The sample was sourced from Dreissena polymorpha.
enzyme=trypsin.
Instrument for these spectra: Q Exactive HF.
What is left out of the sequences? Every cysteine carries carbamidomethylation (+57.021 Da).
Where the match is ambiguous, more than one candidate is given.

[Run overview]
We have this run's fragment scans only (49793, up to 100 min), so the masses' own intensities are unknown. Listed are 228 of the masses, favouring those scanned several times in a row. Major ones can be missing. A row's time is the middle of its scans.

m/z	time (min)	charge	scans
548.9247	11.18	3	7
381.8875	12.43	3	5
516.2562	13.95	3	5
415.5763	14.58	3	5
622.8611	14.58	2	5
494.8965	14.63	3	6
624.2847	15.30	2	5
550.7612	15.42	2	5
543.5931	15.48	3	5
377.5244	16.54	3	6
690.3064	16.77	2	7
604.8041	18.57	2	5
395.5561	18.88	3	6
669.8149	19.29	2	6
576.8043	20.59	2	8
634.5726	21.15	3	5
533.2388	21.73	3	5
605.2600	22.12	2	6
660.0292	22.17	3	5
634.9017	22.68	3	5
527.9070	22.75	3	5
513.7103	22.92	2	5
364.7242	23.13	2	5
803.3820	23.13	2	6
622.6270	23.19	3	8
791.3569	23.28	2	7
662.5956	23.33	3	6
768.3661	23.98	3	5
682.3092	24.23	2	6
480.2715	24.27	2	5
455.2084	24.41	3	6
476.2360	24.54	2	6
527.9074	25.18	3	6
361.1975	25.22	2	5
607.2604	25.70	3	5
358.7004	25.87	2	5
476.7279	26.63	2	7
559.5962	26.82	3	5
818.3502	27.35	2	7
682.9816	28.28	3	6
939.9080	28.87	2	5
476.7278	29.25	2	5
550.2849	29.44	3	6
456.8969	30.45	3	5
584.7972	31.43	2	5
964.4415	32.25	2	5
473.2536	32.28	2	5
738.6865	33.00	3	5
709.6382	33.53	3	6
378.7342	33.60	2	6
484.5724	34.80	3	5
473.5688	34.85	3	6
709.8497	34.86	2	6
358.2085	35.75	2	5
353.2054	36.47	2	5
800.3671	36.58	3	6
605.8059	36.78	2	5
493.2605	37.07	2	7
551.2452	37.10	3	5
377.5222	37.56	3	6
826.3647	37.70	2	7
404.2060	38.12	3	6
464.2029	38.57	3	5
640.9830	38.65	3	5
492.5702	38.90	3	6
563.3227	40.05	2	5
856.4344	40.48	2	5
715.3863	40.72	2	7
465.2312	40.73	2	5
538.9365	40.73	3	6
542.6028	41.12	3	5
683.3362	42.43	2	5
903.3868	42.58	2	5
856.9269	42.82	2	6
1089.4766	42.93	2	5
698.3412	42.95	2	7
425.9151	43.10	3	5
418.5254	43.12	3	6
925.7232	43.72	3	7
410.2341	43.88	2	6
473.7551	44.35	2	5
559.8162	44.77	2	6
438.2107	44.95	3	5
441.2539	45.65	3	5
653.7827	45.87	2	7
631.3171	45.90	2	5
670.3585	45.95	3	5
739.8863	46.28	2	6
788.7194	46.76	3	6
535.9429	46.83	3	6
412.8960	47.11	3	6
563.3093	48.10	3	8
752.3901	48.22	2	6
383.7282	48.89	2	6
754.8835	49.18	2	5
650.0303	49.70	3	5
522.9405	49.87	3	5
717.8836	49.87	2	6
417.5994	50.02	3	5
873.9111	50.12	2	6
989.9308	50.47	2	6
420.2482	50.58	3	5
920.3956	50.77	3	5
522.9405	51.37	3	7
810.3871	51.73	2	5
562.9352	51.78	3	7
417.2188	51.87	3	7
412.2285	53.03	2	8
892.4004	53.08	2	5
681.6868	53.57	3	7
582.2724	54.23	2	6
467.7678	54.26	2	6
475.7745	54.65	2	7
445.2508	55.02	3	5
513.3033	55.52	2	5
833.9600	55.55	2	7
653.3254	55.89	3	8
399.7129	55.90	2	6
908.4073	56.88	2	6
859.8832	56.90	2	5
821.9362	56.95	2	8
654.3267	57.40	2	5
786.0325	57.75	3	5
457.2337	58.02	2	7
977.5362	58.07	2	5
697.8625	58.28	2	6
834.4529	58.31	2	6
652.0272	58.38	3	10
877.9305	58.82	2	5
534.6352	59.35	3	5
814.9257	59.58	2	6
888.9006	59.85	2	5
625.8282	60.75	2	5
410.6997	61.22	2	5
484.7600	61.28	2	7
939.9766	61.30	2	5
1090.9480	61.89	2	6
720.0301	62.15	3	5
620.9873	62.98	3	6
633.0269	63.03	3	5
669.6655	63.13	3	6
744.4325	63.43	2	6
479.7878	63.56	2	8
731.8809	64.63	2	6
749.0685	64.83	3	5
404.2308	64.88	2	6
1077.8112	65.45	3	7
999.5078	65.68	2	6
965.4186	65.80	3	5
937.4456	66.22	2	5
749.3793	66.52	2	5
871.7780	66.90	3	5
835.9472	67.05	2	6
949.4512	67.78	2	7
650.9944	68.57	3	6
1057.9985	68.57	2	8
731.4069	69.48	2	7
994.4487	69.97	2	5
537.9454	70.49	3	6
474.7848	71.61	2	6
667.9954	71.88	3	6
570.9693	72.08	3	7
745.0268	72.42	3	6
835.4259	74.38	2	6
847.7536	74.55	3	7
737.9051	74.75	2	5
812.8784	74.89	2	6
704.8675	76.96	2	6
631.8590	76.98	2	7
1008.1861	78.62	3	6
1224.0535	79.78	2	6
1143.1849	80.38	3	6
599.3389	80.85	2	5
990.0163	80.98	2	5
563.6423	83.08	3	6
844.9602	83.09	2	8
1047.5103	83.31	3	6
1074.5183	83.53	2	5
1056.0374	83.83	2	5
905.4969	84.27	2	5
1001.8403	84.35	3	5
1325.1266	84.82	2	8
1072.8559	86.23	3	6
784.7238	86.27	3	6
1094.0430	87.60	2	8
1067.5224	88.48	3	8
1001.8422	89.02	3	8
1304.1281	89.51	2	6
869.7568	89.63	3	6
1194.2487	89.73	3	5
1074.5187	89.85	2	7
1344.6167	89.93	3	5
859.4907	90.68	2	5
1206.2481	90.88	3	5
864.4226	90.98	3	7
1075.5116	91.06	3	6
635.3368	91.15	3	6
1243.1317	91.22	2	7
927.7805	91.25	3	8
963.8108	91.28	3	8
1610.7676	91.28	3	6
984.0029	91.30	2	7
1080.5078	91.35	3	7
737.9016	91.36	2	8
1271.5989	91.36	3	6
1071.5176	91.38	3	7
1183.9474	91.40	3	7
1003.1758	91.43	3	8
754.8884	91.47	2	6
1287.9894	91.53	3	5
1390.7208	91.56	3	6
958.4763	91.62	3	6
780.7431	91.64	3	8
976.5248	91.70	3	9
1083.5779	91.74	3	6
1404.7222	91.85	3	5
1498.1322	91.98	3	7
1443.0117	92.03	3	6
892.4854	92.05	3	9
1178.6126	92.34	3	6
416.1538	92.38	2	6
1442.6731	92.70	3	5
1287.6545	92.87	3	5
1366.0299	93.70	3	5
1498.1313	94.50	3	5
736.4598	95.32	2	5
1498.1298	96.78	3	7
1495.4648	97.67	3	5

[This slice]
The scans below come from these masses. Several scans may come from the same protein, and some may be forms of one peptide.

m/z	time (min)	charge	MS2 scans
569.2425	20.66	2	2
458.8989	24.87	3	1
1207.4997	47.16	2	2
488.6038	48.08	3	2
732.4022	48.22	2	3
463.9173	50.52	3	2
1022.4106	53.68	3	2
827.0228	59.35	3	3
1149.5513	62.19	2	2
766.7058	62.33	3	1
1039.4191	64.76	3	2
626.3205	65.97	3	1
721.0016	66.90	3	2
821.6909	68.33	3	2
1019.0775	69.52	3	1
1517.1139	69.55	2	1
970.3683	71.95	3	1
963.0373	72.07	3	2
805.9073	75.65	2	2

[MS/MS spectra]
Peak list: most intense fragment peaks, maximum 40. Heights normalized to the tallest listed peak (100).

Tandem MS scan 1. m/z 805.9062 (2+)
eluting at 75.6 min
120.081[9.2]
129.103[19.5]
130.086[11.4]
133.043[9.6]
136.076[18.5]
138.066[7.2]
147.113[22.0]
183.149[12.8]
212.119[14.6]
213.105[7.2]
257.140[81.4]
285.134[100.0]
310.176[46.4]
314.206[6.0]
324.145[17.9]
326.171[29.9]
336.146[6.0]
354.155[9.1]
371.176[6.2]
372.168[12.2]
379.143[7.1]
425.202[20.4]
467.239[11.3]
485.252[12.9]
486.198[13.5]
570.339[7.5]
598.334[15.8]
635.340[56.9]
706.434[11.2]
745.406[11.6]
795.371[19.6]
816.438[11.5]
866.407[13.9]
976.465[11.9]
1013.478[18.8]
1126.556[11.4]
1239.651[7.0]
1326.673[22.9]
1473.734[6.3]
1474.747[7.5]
Proposed sequence: HFSLLFACPIDYK (99%)
From: C1q domain-containing protein (DPMN_163973, A0A9D4EUZ5)
Peaks accounted for: 120.081 immonium F, 129.103 y1-18, 130.086 y1-17, 133.043 immonium C(cam), 136.076 immonium Y, 147.113 y1, 257.140 a2, 285.134 b2, 310.176 y2, 314.206 internal SLL, 326.171 internal PID, 354.155 b3-18, 371.176 internal CPI, 372.168 b3, 379.143 internal FAC, 425.202 y3, 467.239 b4-18, 485.252 b4, 486.198 internal CPID, 570.339 a5, 598.334 b5, 635.340 y5, 745.406 b6, 795.371 y6, 816.438 b7, 866.407 y7, 976.465 b8, 1013.478 y8, 1126.556 y9, 1239.651 y10, 1326.673 y11, 1473.734 y12, 1474.747 y12 iso1

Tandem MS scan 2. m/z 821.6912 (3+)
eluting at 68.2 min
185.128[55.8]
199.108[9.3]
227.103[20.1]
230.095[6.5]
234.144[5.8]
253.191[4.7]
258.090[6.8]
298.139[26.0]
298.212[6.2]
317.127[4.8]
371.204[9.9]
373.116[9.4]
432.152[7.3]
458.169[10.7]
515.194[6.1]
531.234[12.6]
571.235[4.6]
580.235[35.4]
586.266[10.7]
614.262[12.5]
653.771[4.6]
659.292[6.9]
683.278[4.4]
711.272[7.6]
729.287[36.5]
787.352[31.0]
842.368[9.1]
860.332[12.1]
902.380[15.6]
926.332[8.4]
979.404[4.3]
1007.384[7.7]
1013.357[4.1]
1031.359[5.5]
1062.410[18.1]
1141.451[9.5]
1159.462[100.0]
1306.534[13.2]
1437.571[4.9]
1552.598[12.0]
Proposed sequence: ALLPEACGVDMFPCDGAQCHSK (99%)
From: C1q domain-containing protein (DPMN_163973, A0A9D4EUZ5)
Peaks accounted for: 185.128 b2, 199.108 internal PE-28, 227.103 internal PE, 230.095 internal PC-28, 234.144 y2, 258.090 internal PC, 298.139 internal PEA, 298.212 b3, 317.127 internal CGV, 371.204 y3, 373.116 internal PCD, 432.152 internal CGVD, 458.169 internal PEAC, 515.194 internal PEACG, 531.234 y4, 571.235 y10-18^2, 580.235 y10^2, 614.262 internal PEACGV, 653.771 y11^2, 659.292 y5, 787.352 y7, 902.380 y8, 1062.410 y9, 1141.451 y10-18, 1159.462 y10, 1306.534 y11, 1437.571 y12, 1552.598 y13

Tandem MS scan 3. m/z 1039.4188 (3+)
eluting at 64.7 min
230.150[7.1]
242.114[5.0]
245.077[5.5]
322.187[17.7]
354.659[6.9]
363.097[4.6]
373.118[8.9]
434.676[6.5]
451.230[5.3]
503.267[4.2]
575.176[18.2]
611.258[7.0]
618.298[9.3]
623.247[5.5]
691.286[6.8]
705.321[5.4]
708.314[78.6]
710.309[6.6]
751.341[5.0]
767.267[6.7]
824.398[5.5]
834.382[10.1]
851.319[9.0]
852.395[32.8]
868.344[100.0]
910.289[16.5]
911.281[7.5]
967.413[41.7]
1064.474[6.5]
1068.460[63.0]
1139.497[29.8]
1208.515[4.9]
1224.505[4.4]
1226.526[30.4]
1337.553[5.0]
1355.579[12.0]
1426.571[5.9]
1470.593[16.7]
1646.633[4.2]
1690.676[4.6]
Proposed sequence: TKLCDSFPDCSDGYDESATVCPCEFR (99%)
From: C1q domain-containing protein (DPMN_163973, A0A9D4EUZ5)
Peaks accounted for: 230.150 b2, 245.077 internal DE, 322.187 y2, 354.659 y5^2, 363.097 internal CDS, 373.118 internal PDC, 434.676 y6^2, 451.230 y3, 503.267 b4, 575.176 internal PDCSD, 611.258 y4, 618.298 b5, 691.286 y5-17, 705.321 b6, 708.314 y5, 824.398 a7, 834.382 b7-18, 851.319 y6-17, 852.395 b7, 868.344 y6, 967.413 y7, 1064.474 b9, 1068.460 y8, 1139.497 y9, 1208.515 y10-18, 1224.505 b10, 1226.526 y10, 1337.553 y11-18, 1355.579 y11, 1426.571 b12, 1470.593 y12, 1646.633 b14, 1690.676 y14

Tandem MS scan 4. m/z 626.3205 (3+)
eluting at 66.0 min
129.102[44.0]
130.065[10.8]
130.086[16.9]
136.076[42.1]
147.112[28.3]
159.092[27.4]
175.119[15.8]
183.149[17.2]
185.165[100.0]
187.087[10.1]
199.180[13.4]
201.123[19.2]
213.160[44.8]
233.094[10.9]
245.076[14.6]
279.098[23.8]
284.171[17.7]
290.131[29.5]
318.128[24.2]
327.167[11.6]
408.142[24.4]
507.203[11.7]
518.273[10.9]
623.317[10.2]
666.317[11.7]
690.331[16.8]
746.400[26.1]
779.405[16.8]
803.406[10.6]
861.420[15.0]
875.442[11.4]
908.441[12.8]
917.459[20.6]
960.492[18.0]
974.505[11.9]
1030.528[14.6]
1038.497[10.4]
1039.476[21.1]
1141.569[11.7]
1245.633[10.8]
Proposed sequence: VIYDEVQLNLGN(+0.98)AYHK (90%)
From: C1q domain-containing protein (DPMN_163973, A0A9D4EUZ5)
Peaks accounted for: 129.102 y1-18, 130.086 y1-17, 136.076 immonium Y, 147.112 y1, 185.165 a2, 213.160 b2, 245.076 internal DE, 279.098 internal YD, 284.171 y2, 408.142 internal YDE, 518.273 y4, 690.331 y6, 803.406 y7, 917.459 y8, 960.492 b8, 1030.528 y9, 1141.569 y10-17

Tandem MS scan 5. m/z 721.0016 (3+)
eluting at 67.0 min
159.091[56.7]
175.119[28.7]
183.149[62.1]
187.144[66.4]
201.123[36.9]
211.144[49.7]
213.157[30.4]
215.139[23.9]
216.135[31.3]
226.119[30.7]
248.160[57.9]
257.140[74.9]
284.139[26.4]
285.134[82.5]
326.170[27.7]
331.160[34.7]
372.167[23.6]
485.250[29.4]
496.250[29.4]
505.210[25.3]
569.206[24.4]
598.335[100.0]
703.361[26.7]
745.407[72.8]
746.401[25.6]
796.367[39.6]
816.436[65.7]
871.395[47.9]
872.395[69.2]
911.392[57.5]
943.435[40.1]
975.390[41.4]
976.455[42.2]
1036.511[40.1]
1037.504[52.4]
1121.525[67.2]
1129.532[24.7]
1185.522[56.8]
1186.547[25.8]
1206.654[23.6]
Against scan 1, this peptide measures about 550.19 Da heavier. The peaks in common include scan 1's b2, b3, b4, b5, b6 and b7. Moved by the same mass: that scan's y3 to 975.390 (y7 here), y5 to 1185.522 (y9 here).
Proposed sequence: HFSLLFACPIDYKM(+15.99)CDK (99%)
From: C1q domain-containing protein (DPMN_163973, A0A9D4EUZ5)
Peaks accounted for: 257.140 a2, 285.134 b2, 326.170 internal PID, 372.167 b3, 485.250 b4, 505.210 y4-64, 569.206 y4, 598.335 b5, 745.407 b6, 796.367 y6-64, 816.436 b7, 911.392 y7-64, 975.390 y7, 1121.525 y9-64, 1185.522 y9

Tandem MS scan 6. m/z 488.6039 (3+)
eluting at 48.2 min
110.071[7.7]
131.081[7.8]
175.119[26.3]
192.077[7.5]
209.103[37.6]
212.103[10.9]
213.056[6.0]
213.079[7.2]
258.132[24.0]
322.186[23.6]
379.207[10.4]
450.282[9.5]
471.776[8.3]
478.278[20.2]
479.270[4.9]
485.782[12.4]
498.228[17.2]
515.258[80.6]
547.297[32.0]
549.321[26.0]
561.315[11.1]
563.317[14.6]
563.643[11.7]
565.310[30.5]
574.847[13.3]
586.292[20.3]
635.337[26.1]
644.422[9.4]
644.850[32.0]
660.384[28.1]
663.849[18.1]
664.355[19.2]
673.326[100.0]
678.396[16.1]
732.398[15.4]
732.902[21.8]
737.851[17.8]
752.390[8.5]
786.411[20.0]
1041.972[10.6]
Proposed sequence: AHLGVSIISAPNER (99%)
From: C1q domain-containing protein (DPMN_163973, A0A9D4EUZ5)
Peaks accounted for: 110.071 immonium H, 175.119 y1, 209.103 b2, 212.103 internal PN, 258.132 y4^2, 322.186 b3, 379.207 b4, 450.282 a5, 478.278 b5, 498.228 y4-17, 515.258 y4, 547.297 b6-18, 565.310 b6, 586.292 y5, 660.384 b7-18, 673.326 y6, 678.396 b7, 732.398 precursor^2, 732.902 precursor^2 iso1, 786.411 y7

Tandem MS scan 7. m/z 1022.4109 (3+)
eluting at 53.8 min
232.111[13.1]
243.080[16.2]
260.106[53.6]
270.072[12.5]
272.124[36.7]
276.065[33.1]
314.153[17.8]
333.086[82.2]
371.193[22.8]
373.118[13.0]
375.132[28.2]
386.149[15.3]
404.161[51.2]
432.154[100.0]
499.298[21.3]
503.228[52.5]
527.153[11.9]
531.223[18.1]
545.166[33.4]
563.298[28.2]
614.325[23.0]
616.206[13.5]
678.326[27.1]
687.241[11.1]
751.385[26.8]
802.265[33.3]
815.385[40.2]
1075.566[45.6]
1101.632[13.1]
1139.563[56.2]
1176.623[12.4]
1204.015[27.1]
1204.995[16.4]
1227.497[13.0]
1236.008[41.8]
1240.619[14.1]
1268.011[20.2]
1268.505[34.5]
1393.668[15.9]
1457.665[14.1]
Proposed sequence: VCDGVPDCGDAADEM(+15.99)GCTPNIHDLM(+15.99)QR (90%)
From: C1q domain-containing protein (DPMN_163973, A0A9D4EUZ5)
Peaks accounted for: 232.111 a2, 260.106 b2, 272.124 internal DGV, 333.086 internal CDG, 373.118 internal PDC, 375.132 b3, 404.161 a4, 432.154 b4, 499.298 y4-64, 503.228 a5, 531.223 b5, 545.166 internal PDCGD, 563.298 y4, 614.325 y5-64, 616.206 internal PDCGDA, 678.326 y5, 751.385 y6-64, 815.385 y6, 1075.566 y9-64, 1139.563 y9, 1236.008 y22-64^2, 1240.619 y10, 1268.011 y22^2, 1268.505 y22^2 iso1, 1393.668 y12-64, 1457.665 y12

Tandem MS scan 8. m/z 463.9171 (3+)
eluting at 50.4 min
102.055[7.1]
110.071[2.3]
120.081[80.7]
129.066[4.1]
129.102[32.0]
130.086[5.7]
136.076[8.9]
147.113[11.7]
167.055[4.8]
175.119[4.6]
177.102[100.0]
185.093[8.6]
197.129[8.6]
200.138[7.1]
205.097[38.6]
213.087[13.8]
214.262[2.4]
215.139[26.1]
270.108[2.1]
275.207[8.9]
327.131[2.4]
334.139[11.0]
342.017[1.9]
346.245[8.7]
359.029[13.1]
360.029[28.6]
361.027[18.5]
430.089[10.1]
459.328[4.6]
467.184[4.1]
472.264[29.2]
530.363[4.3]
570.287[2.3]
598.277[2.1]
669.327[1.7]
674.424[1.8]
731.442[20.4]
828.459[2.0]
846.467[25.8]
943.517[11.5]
Proposed sequence: GFEIPDGGSALAKK (99%)
From: C1q domain-containing protein (DPMN_163973, A0A9D4EUZ5)
Peaks accounted for: 102.055 immonium E, 120.081 immonium F, 129.102 y1-18, 130.086 y1-17, 147.113 y1, 177.102 a2, 185.093 internal PD-28, 200.138 internal AK, 205.097 b2, 213.087 internal PD, 270.108 internal PDG, 275.207 y2, 327.131 internal PDGG, 334.139 b3, 346.245 y3, 459.328 y4, 472.264 y10^2, 530.363 y5, 674.424 y7, 731.442 y8, 828.459 y9-18, 846.467 y9, 943.517 y10

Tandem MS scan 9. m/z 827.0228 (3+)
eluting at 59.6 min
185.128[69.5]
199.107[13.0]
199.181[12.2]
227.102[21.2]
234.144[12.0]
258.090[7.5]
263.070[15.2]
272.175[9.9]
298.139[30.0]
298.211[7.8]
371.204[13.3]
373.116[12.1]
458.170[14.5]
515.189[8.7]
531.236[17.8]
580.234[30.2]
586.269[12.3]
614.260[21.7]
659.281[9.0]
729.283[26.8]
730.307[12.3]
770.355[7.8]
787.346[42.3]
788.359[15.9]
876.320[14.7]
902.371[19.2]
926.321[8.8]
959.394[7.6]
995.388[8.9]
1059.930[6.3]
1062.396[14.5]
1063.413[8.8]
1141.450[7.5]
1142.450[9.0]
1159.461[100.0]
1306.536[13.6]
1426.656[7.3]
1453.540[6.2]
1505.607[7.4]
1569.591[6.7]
Against scan 2, this peptide measures about 15.99 Da heavier. Recurring here: that scan's y4, y5, y7, y8, y9, y10, y10^2 and y11. Shifted by that mass: that scan's y12 to 1453.540.
Proposed sequence: ALLPEACGVDM(+15.99)FPCDGAQCHSK (99%)
From: C1q domain-containing protein (DPMN_163973, A0A9D4EUZ5)
Peaks accounted for: 185.128 b2, 199.107 internal PE-28, 227.102 internal PE, 234.144 y2, 258.090 internal PC, 263.070 internal DM(+15.99), 298.139 internal PEA, 298.211 b3, 371.204 y3, 373.116 internal PCD, 458.170 internal PEAC, 515.189 internal PEACG, 531.236 y4, 580.234 y10^2, 614.260 internal PEACGV, 659.281 y5, 787.346 y7, 902.371 y8, 1062.396 y9, 1141.450 y10-18, 1142.450 y10-17, 1159.461 y10, 1306.536 y11, 1453.540 y12

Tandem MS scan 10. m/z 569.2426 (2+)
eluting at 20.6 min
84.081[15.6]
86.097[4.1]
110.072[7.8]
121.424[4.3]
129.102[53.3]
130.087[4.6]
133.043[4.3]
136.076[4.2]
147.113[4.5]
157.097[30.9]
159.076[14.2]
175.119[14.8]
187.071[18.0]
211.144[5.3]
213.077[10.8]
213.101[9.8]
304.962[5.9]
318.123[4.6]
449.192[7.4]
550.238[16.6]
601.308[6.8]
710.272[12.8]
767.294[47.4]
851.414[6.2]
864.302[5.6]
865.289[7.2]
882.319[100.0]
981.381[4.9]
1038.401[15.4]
Proposed sequence: no reliable match

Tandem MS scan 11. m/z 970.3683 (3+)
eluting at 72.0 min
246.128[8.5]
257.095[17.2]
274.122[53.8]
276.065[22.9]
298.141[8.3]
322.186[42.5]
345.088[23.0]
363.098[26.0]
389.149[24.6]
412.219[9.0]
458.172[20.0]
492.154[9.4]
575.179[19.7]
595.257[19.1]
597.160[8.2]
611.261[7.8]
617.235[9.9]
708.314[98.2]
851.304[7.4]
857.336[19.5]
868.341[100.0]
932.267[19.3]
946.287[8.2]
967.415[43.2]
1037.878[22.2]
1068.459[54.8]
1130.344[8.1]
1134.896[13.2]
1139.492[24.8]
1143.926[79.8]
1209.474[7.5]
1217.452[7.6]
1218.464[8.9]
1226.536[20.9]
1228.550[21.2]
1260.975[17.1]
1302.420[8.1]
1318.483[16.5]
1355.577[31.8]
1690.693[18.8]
Relative to scan 3, the neutral mass is about 207.15 Da lighter. Shared peaks include that scan's y5, y6, y7, y8, y9, y10, y11 and y14.
Proposed sequence: LCDSFPDCSDGYDESATVCPCEFR with a sodium ion in place of a proton (+21.982 Da) (unlocalised) (90%)
From: C1q domain-containing protein (DPMN_163973, A0A9D4EUZ5)
Peaks accounted for: 246.128 a2, 274.122 b2, 276.065 internal CD, 322.186 y2, 345.088 internal CDS-18, 363.098 internal CDS, 389.149 b3, 458.172 b4-18, 597.160 internal PDCSD(+21.98), 611.261 y4, 708.314 y5, 851.304 y6-17, 868.341 y6, 967.415 y7, 1037.878 y17^2, 1068.459 y8, 1134.896 y19-18^2, 1139.492 y9, 1143.926 y19^2, 1217.452 y20^2, 1226.536 y10, 1260.975 y21^2, 1318.483 y22^2, 1355.577 y11, 1690.693 y14

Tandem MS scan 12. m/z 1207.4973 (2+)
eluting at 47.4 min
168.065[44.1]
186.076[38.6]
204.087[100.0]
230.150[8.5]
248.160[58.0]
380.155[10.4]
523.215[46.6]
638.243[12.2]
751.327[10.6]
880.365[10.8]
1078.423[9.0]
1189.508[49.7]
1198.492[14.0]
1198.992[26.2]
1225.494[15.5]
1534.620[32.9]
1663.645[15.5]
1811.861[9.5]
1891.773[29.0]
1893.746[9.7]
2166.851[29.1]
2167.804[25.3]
Proposed sequence: VCNGVRDCLDETDELDCDTK (90%)
From: C1q domain-containing protein (DPMN_163973, A0A9D4EUZ5)
Peaks accounted for: 230.150 y2-18, 248.160 y2, 523.215 y4, 638.243 y5, 751.327 y6, 880.365 y7, 1078.423 y9-18, 1189.508 b10, 1198.492 precursor-18^2, 1198.992 precursor-17^2, 1225.494 y10, 1534.620 b13, 1663.645 b14, 1891.773 b16, 2166.851 b18

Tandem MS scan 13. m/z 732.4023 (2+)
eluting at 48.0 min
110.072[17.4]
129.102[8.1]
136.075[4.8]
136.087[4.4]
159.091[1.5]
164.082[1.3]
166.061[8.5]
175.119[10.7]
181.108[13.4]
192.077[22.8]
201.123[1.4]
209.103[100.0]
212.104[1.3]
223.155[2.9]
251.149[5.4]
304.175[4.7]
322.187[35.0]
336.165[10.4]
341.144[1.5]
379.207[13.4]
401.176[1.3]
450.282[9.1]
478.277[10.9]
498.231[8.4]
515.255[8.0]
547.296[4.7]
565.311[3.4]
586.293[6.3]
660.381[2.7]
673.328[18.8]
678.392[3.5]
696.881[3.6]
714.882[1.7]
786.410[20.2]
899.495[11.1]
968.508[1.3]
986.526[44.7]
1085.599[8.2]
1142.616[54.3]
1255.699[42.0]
The same neutral mass as scan 6, in a different charge state and at about the same time. The peaks in common include that scan's b5, b6, b7, y1, y4, y5, y6 and y7.
Proposed sequence: AHLGVSIISAPNER (99%)
From: C1q domain-containing protein (DPMN_163973, A0A9D4EUZ5)
Peaks accounted for: 110.072 immonium H, 175.119 y1, 181.108 a2, 201.123 internal SI, 209.103 b2, 212.104 internal PN, 223.155 internal HL-28, 251.149 internal HL, 304.175 b3-18, 322.187 b3, 341.144 internal PNE, 379.207 b4, 401.176 y3-17, 450.282 a5, 478.277 b5, 498.231 y4-17, 515.255 y4, 547.296 b6-18, 565.311 b6, 586.293 y5, 660.381 b7-18, 673.328 y6, 678.392 b7, 696.881 y13^2, 786.410 y7, 899.495 y8, 968.508 y9-18, 986.526 y9, 1085.599 y10, 1142.616 y11, 1255.699 y12

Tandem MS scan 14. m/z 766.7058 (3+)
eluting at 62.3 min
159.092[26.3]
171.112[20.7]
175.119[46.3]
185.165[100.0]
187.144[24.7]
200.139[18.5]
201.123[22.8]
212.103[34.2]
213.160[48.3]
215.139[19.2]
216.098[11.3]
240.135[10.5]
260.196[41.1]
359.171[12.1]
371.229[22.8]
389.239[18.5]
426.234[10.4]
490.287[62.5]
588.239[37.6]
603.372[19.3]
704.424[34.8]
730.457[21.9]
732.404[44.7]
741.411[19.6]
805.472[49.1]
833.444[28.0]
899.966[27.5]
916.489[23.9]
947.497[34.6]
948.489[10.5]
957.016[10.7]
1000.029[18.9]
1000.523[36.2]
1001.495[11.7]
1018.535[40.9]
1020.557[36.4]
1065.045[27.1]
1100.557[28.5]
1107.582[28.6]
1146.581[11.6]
Proposed sequence: VLSGSPNFNDCSSQTTITELK (90%)
From: C1q domain-containing protein (DPMN_163973, A0A9D4EUZ5)
Peaks accounted for: 185.165 a2, 187.144 internal TI-28, 201.123 internal LS, 212.103 internal PN, 213.160 b2, 215.139 internal TI, 216.098 internal SQ, 260.196 y2, 359.171 internal PNF, 371.229 y3-18, 389.239 y3, 426.234 b5-18, 490.287 y4, 588.239 internal PNFND, 603.372 y5, 704.424 y6, 805.472 y7, 916.489 y8-17, 1020.557 y9, 1107.582 y10

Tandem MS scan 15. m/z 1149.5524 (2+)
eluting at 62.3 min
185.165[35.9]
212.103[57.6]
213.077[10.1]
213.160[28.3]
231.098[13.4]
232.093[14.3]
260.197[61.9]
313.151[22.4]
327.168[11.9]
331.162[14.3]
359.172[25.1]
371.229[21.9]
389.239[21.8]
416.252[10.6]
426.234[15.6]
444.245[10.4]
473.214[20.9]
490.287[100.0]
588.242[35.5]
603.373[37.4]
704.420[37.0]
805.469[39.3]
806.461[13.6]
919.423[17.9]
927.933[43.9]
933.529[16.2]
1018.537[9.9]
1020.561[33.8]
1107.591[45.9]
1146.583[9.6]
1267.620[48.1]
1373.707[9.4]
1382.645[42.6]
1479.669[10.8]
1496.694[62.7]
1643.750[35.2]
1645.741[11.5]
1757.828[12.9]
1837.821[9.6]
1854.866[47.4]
The same neutral mass as scan 14, at another charge and at about the same time. The peaks in common include scan 14's y2, y3, y4, y5, y6, y7, y9 and y10.
Proposed sequence: VLSGSPNFNDCSSQTTITELK (99%)
From: C1q domain-containing protein (DPMN_163973, A0A9D4EUZ5)
Peaks accounted for: 185.165 a2, 212.103 internal PN, 213.160 b2, 231.098 internal TE, 232.093 internal SGS, 260.197 y2, 313.151 internal QTT-18, 331.162 internal QTT, 359.172 internal PNF, 371.229 y3-18, 389.239 y3, 416.252 a5, 426.234 b5-18, 444.245 b5, 473.214 internal PNFN, 490.287 y4, 588.242 internal PNFND, 603.373 y5, 704.420 y6, 805.469 y7, 919.423 y16-17^2, 927.933 y16^2, 933.529 y8, 1020.561 y9, 1107.591 y10, 1267.620 y11, 1382.645 y12, 1479.669 y13-17, 1496.694 y13, 1643.750 y14, 1837.821 y16-17, 1854.866 y16

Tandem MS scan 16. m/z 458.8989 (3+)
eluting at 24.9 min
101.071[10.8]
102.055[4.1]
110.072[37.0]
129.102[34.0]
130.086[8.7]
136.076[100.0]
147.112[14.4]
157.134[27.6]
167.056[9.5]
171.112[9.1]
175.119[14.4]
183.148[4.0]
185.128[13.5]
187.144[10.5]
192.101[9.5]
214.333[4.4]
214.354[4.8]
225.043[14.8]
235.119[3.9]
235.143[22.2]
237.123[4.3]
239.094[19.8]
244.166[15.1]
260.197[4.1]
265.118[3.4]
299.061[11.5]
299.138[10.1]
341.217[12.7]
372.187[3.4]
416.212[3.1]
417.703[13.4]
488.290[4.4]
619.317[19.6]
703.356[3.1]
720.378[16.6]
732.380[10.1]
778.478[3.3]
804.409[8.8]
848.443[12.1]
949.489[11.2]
Proposed sequence: VYYTQTMQGRK (99%)
From: C1q domain-containing protein (DPMN_163973, A0A9D4EUZ5)
Peaks accounted for: 101.071 immonium Q, 129.102 y1-18, 130.086 y1-17, 136.076 immonium Y, 147.112 y1, 235.143 a2, 416.212 y7-17^2, 488.290 y4, 703.356 y6-17, 720.378 y6, 848.443 y7, 949.489 y8

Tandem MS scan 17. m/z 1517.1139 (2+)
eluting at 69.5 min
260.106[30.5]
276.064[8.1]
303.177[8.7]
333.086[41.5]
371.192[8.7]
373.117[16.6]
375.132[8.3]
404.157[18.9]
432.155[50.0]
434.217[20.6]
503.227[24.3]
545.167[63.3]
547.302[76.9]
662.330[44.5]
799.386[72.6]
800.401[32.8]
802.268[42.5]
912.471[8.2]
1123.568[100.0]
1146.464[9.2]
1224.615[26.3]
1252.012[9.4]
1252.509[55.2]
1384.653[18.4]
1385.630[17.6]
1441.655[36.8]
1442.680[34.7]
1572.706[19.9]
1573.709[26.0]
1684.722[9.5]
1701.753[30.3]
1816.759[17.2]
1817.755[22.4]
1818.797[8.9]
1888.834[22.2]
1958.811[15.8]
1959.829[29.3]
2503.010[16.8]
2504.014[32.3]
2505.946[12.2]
Against scan 7, this peptide measures about 32.00 Da lighter. Shared peaks include scan 7's b2, b3 and b4. Shifted by that mass, divided by the ion's charge: scan 7's y22^2 to 1252.012.
Proposed sequence: VCDGVPDCGDAADEMGCTPNIHDLMQR (99%)
From: C1q domain-containing protein (DPMN_163973, A0A9D4EUZ5)
Peaks accounted for: 260.106 b2, 276.064 internal CD, 303.177 y2, 333.086 internal CDG, 373.117 internal PDC, 375.132 b3, 404.157 a4, 432.155 b4, 434.217 y3, 545.167 internal PDCGD, 547.302 y4, 662.330 y5, 799.386 y6, 912.471 y7, 1123.568 y9, 1224.615 y10, 1252.012 y22^2, 1384.653 y11, 1441.655 y12, 1572.706 y13, 1573.709 y13 iso1, 1684.722 y14-17, 1701.753 y14, 1816.759 y15, 1817.755 y15 iso1, 2503.010 y22, 2504.014 y22 iso1

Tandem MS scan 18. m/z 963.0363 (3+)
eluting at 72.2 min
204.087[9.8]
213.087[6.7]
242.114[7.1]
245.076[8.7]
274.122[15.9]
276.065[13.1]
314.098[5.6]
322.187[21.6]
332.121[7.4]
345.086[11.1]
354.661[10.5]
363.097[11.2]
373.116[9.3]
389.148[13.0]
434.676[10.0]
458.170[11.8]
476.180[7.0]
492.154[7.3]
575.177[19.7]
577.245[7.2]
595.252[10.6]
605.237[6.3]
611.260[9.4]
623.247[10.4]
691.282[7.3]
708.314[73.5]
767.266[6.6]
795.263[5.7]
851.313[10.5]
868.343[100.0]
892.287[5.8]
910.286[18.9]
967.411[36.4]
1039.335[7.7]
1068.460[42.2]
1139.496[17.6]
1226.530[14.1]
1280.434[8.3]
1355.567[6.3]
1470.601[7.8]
Compared with scan 11, the neutral mass is about 22.00 Da lighter. The peaks in common include scan 11's y4, y5, y6, y7, y8, y9, y10 and y11.
Proposed sequence: LCDSFPDCSDGYDESATVCPCEFR (99%)
From: C1q domain-containing protein (DPMN_163973, A0A9D4EUZ5)
Peaks accounted for: 213.087 internal PD, 245.076 internal DE, 274.122 b2, 276.065 internal CD, 322.187 y2, 345.086 internal CDS-18, 354.661 y5^2, 363.097 internal CDS, 373.116 internal PDC, 389.148 b3, 434.676 y6^2, 458.170 b4-18, 476.180 b4, 575.177 internal PDCSD, 595.252 a5, 605.237 b5-18, 611.260 y4, 623.247 b5, 691.282 y5-17, 708.314 y5, 851.313 y6-17, 868.343 y6, 967.411 y7, 1068.460 y8, 1139.496 y9, 1226.530 y10, 1355.567 y11, 1470.601 y12

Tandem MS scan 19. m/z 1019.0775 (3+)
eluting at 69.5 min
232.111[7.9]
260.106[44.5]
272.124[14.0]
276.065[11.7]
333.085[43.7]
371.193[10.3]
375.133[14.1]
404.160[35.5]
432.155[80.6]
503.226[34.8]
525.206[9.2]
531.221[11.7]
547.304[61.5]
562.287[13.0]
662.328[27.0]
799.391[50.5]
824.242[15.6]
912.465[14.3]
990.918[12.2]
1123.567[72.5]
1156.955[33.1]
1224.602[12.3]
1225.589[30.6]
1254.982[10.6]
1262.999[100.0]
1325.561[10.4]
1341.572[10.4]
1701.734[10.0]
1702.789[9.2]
Against scan 17, this peptide measures about 22.00 Da heavier. The peaks in common include that scan's b4, y4, y5, y6, y7, y9, y10 and y14. Moved by the same mass, divided by the ion's charge: that scan's y22^2 to 1262.999.
Proposed sequence: VCDGVPDCGDAADEMGCTPNIHDLMQR + a sodium ion in place of a proton (+21.982 Da) (site open) (90%)
From: C1q domain-containing protein (DPMN_163973, A0A9D4EUZ5)
Peaks accounted for: 232.111 a2, 260.106 b2, 272.124 internal DGV, 276.065 internal CD, 333.085 internal CDG, 375.133 b3, 404.160 a4, 432.155 b4, 503.226 a5, 531.221 b5, 547.304 y4, 562.287 y9^2, 662.328 y5, 799.391 y6, 912.465 y7, 990.918 y17^2, 1123.567 y9, 1156.955 y20^2, 1224.602 y10, 1262.999 y22^2, 1701.734 y14

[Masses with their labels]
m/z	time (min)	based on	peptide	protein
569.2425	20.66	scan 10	unknown	-
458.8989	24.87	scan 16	VYYTQTMQGRK	C1q domain-containing protein (A0A9D4EUZ5)
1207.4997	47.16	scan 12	VCNGVRDCLDETDELDCDTK	C1q domain-containing protein (A0A9D4EUZ5)
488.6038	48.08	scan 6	AHLGVSIISAPNER	C1q domain-containing protein (A0A9D4EUZ5)
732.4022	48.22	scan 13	AHLGVSIISAPNER	C1q domain-containing protein (A0A9D4EUZ5)
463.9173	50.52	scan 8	GFEIPDGGSALAKK	C1q domain-containing protein (A0A9D4EUZ5)
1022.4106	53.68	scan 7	VCDGVPDCGDAADEM(+15.99)GCTPNIHDLM(+15.99)QR	C1q domain-containing protein (A0A9D4EUZ5)
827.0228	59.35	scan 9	ALLPEACGVDM(+15.99)FPCDGAQCHSK	C1q domain-containing protein (A0A9D4EUZ5)
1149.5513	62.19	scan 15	VLSGSPNFNDCSSQTTITELK	C1q domain-containing protein (A0A9D4EUZ5)
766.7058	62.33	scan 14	VLSGSPNFNDCSSQTTITELK	C1q domain-containing protein (A0A9D4EUZ5)
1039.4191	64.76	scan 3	TKLCDSFPDCSDGYDESATVCPCEFR	C1q domain-containing protein (A0A9D4EUZ5)
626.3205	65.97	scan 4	VIYDEVQLNLGN(+0.98)AYHK	C1q domain-containing protein (A0A9D4EUZ5)
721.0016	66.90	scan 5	HFSLLFACPIDYKM(+15.99)CDK	C1q domain-containing protein (A0A9D4EUZ5)
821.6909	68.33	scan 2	ALLPEACGVDMFPCDGAQCHSK	C1q domain-containing protein (A0A9D4EUZ5)
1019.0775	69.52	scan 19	VCDGVPDCGDAADEMGCTPNIHDLMQR + a sodium ion in place of a proton (+21.982 Da) (site open)	C1q domain-containing protein (A0A9D4EUZ5)
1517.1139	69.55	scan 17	VCDGVPDCGDAADEMGCTPNIHDLMQR	C1q domain-containing protein (A0A9D4EUZ5)
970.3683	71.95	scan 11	LCDSFPDCSDGYDESATVCPCEFR and a sodium ion in place of a proton (+21.982 Da), position not fixed by the fragments	C1q domain-containing protein (A0A9D4EUZ5)
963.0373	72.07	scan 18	LCDSFPDCSDGYDESATVCPCEFR	C1q domain-containing protein (A0A9D4EUZ5)
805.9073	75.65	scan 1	HFSLLFACPIDYK	C1q domain-containing protein (A0A9D4EUZ5)

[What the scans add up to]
- Scans 1, 2, 3, 4, 5, 6, 7, 8, 9, 11, 12, 13, 14, 15, 16, 17, 18 and 19: 12 peptides of C1q domain-containing protein (DPMN_163973, A0A9D4EUZ5). These scans cover residues 33-46, 85-95, 127-143, 152-219, 231-257, 284-313 and 354-374 of its 408 residues.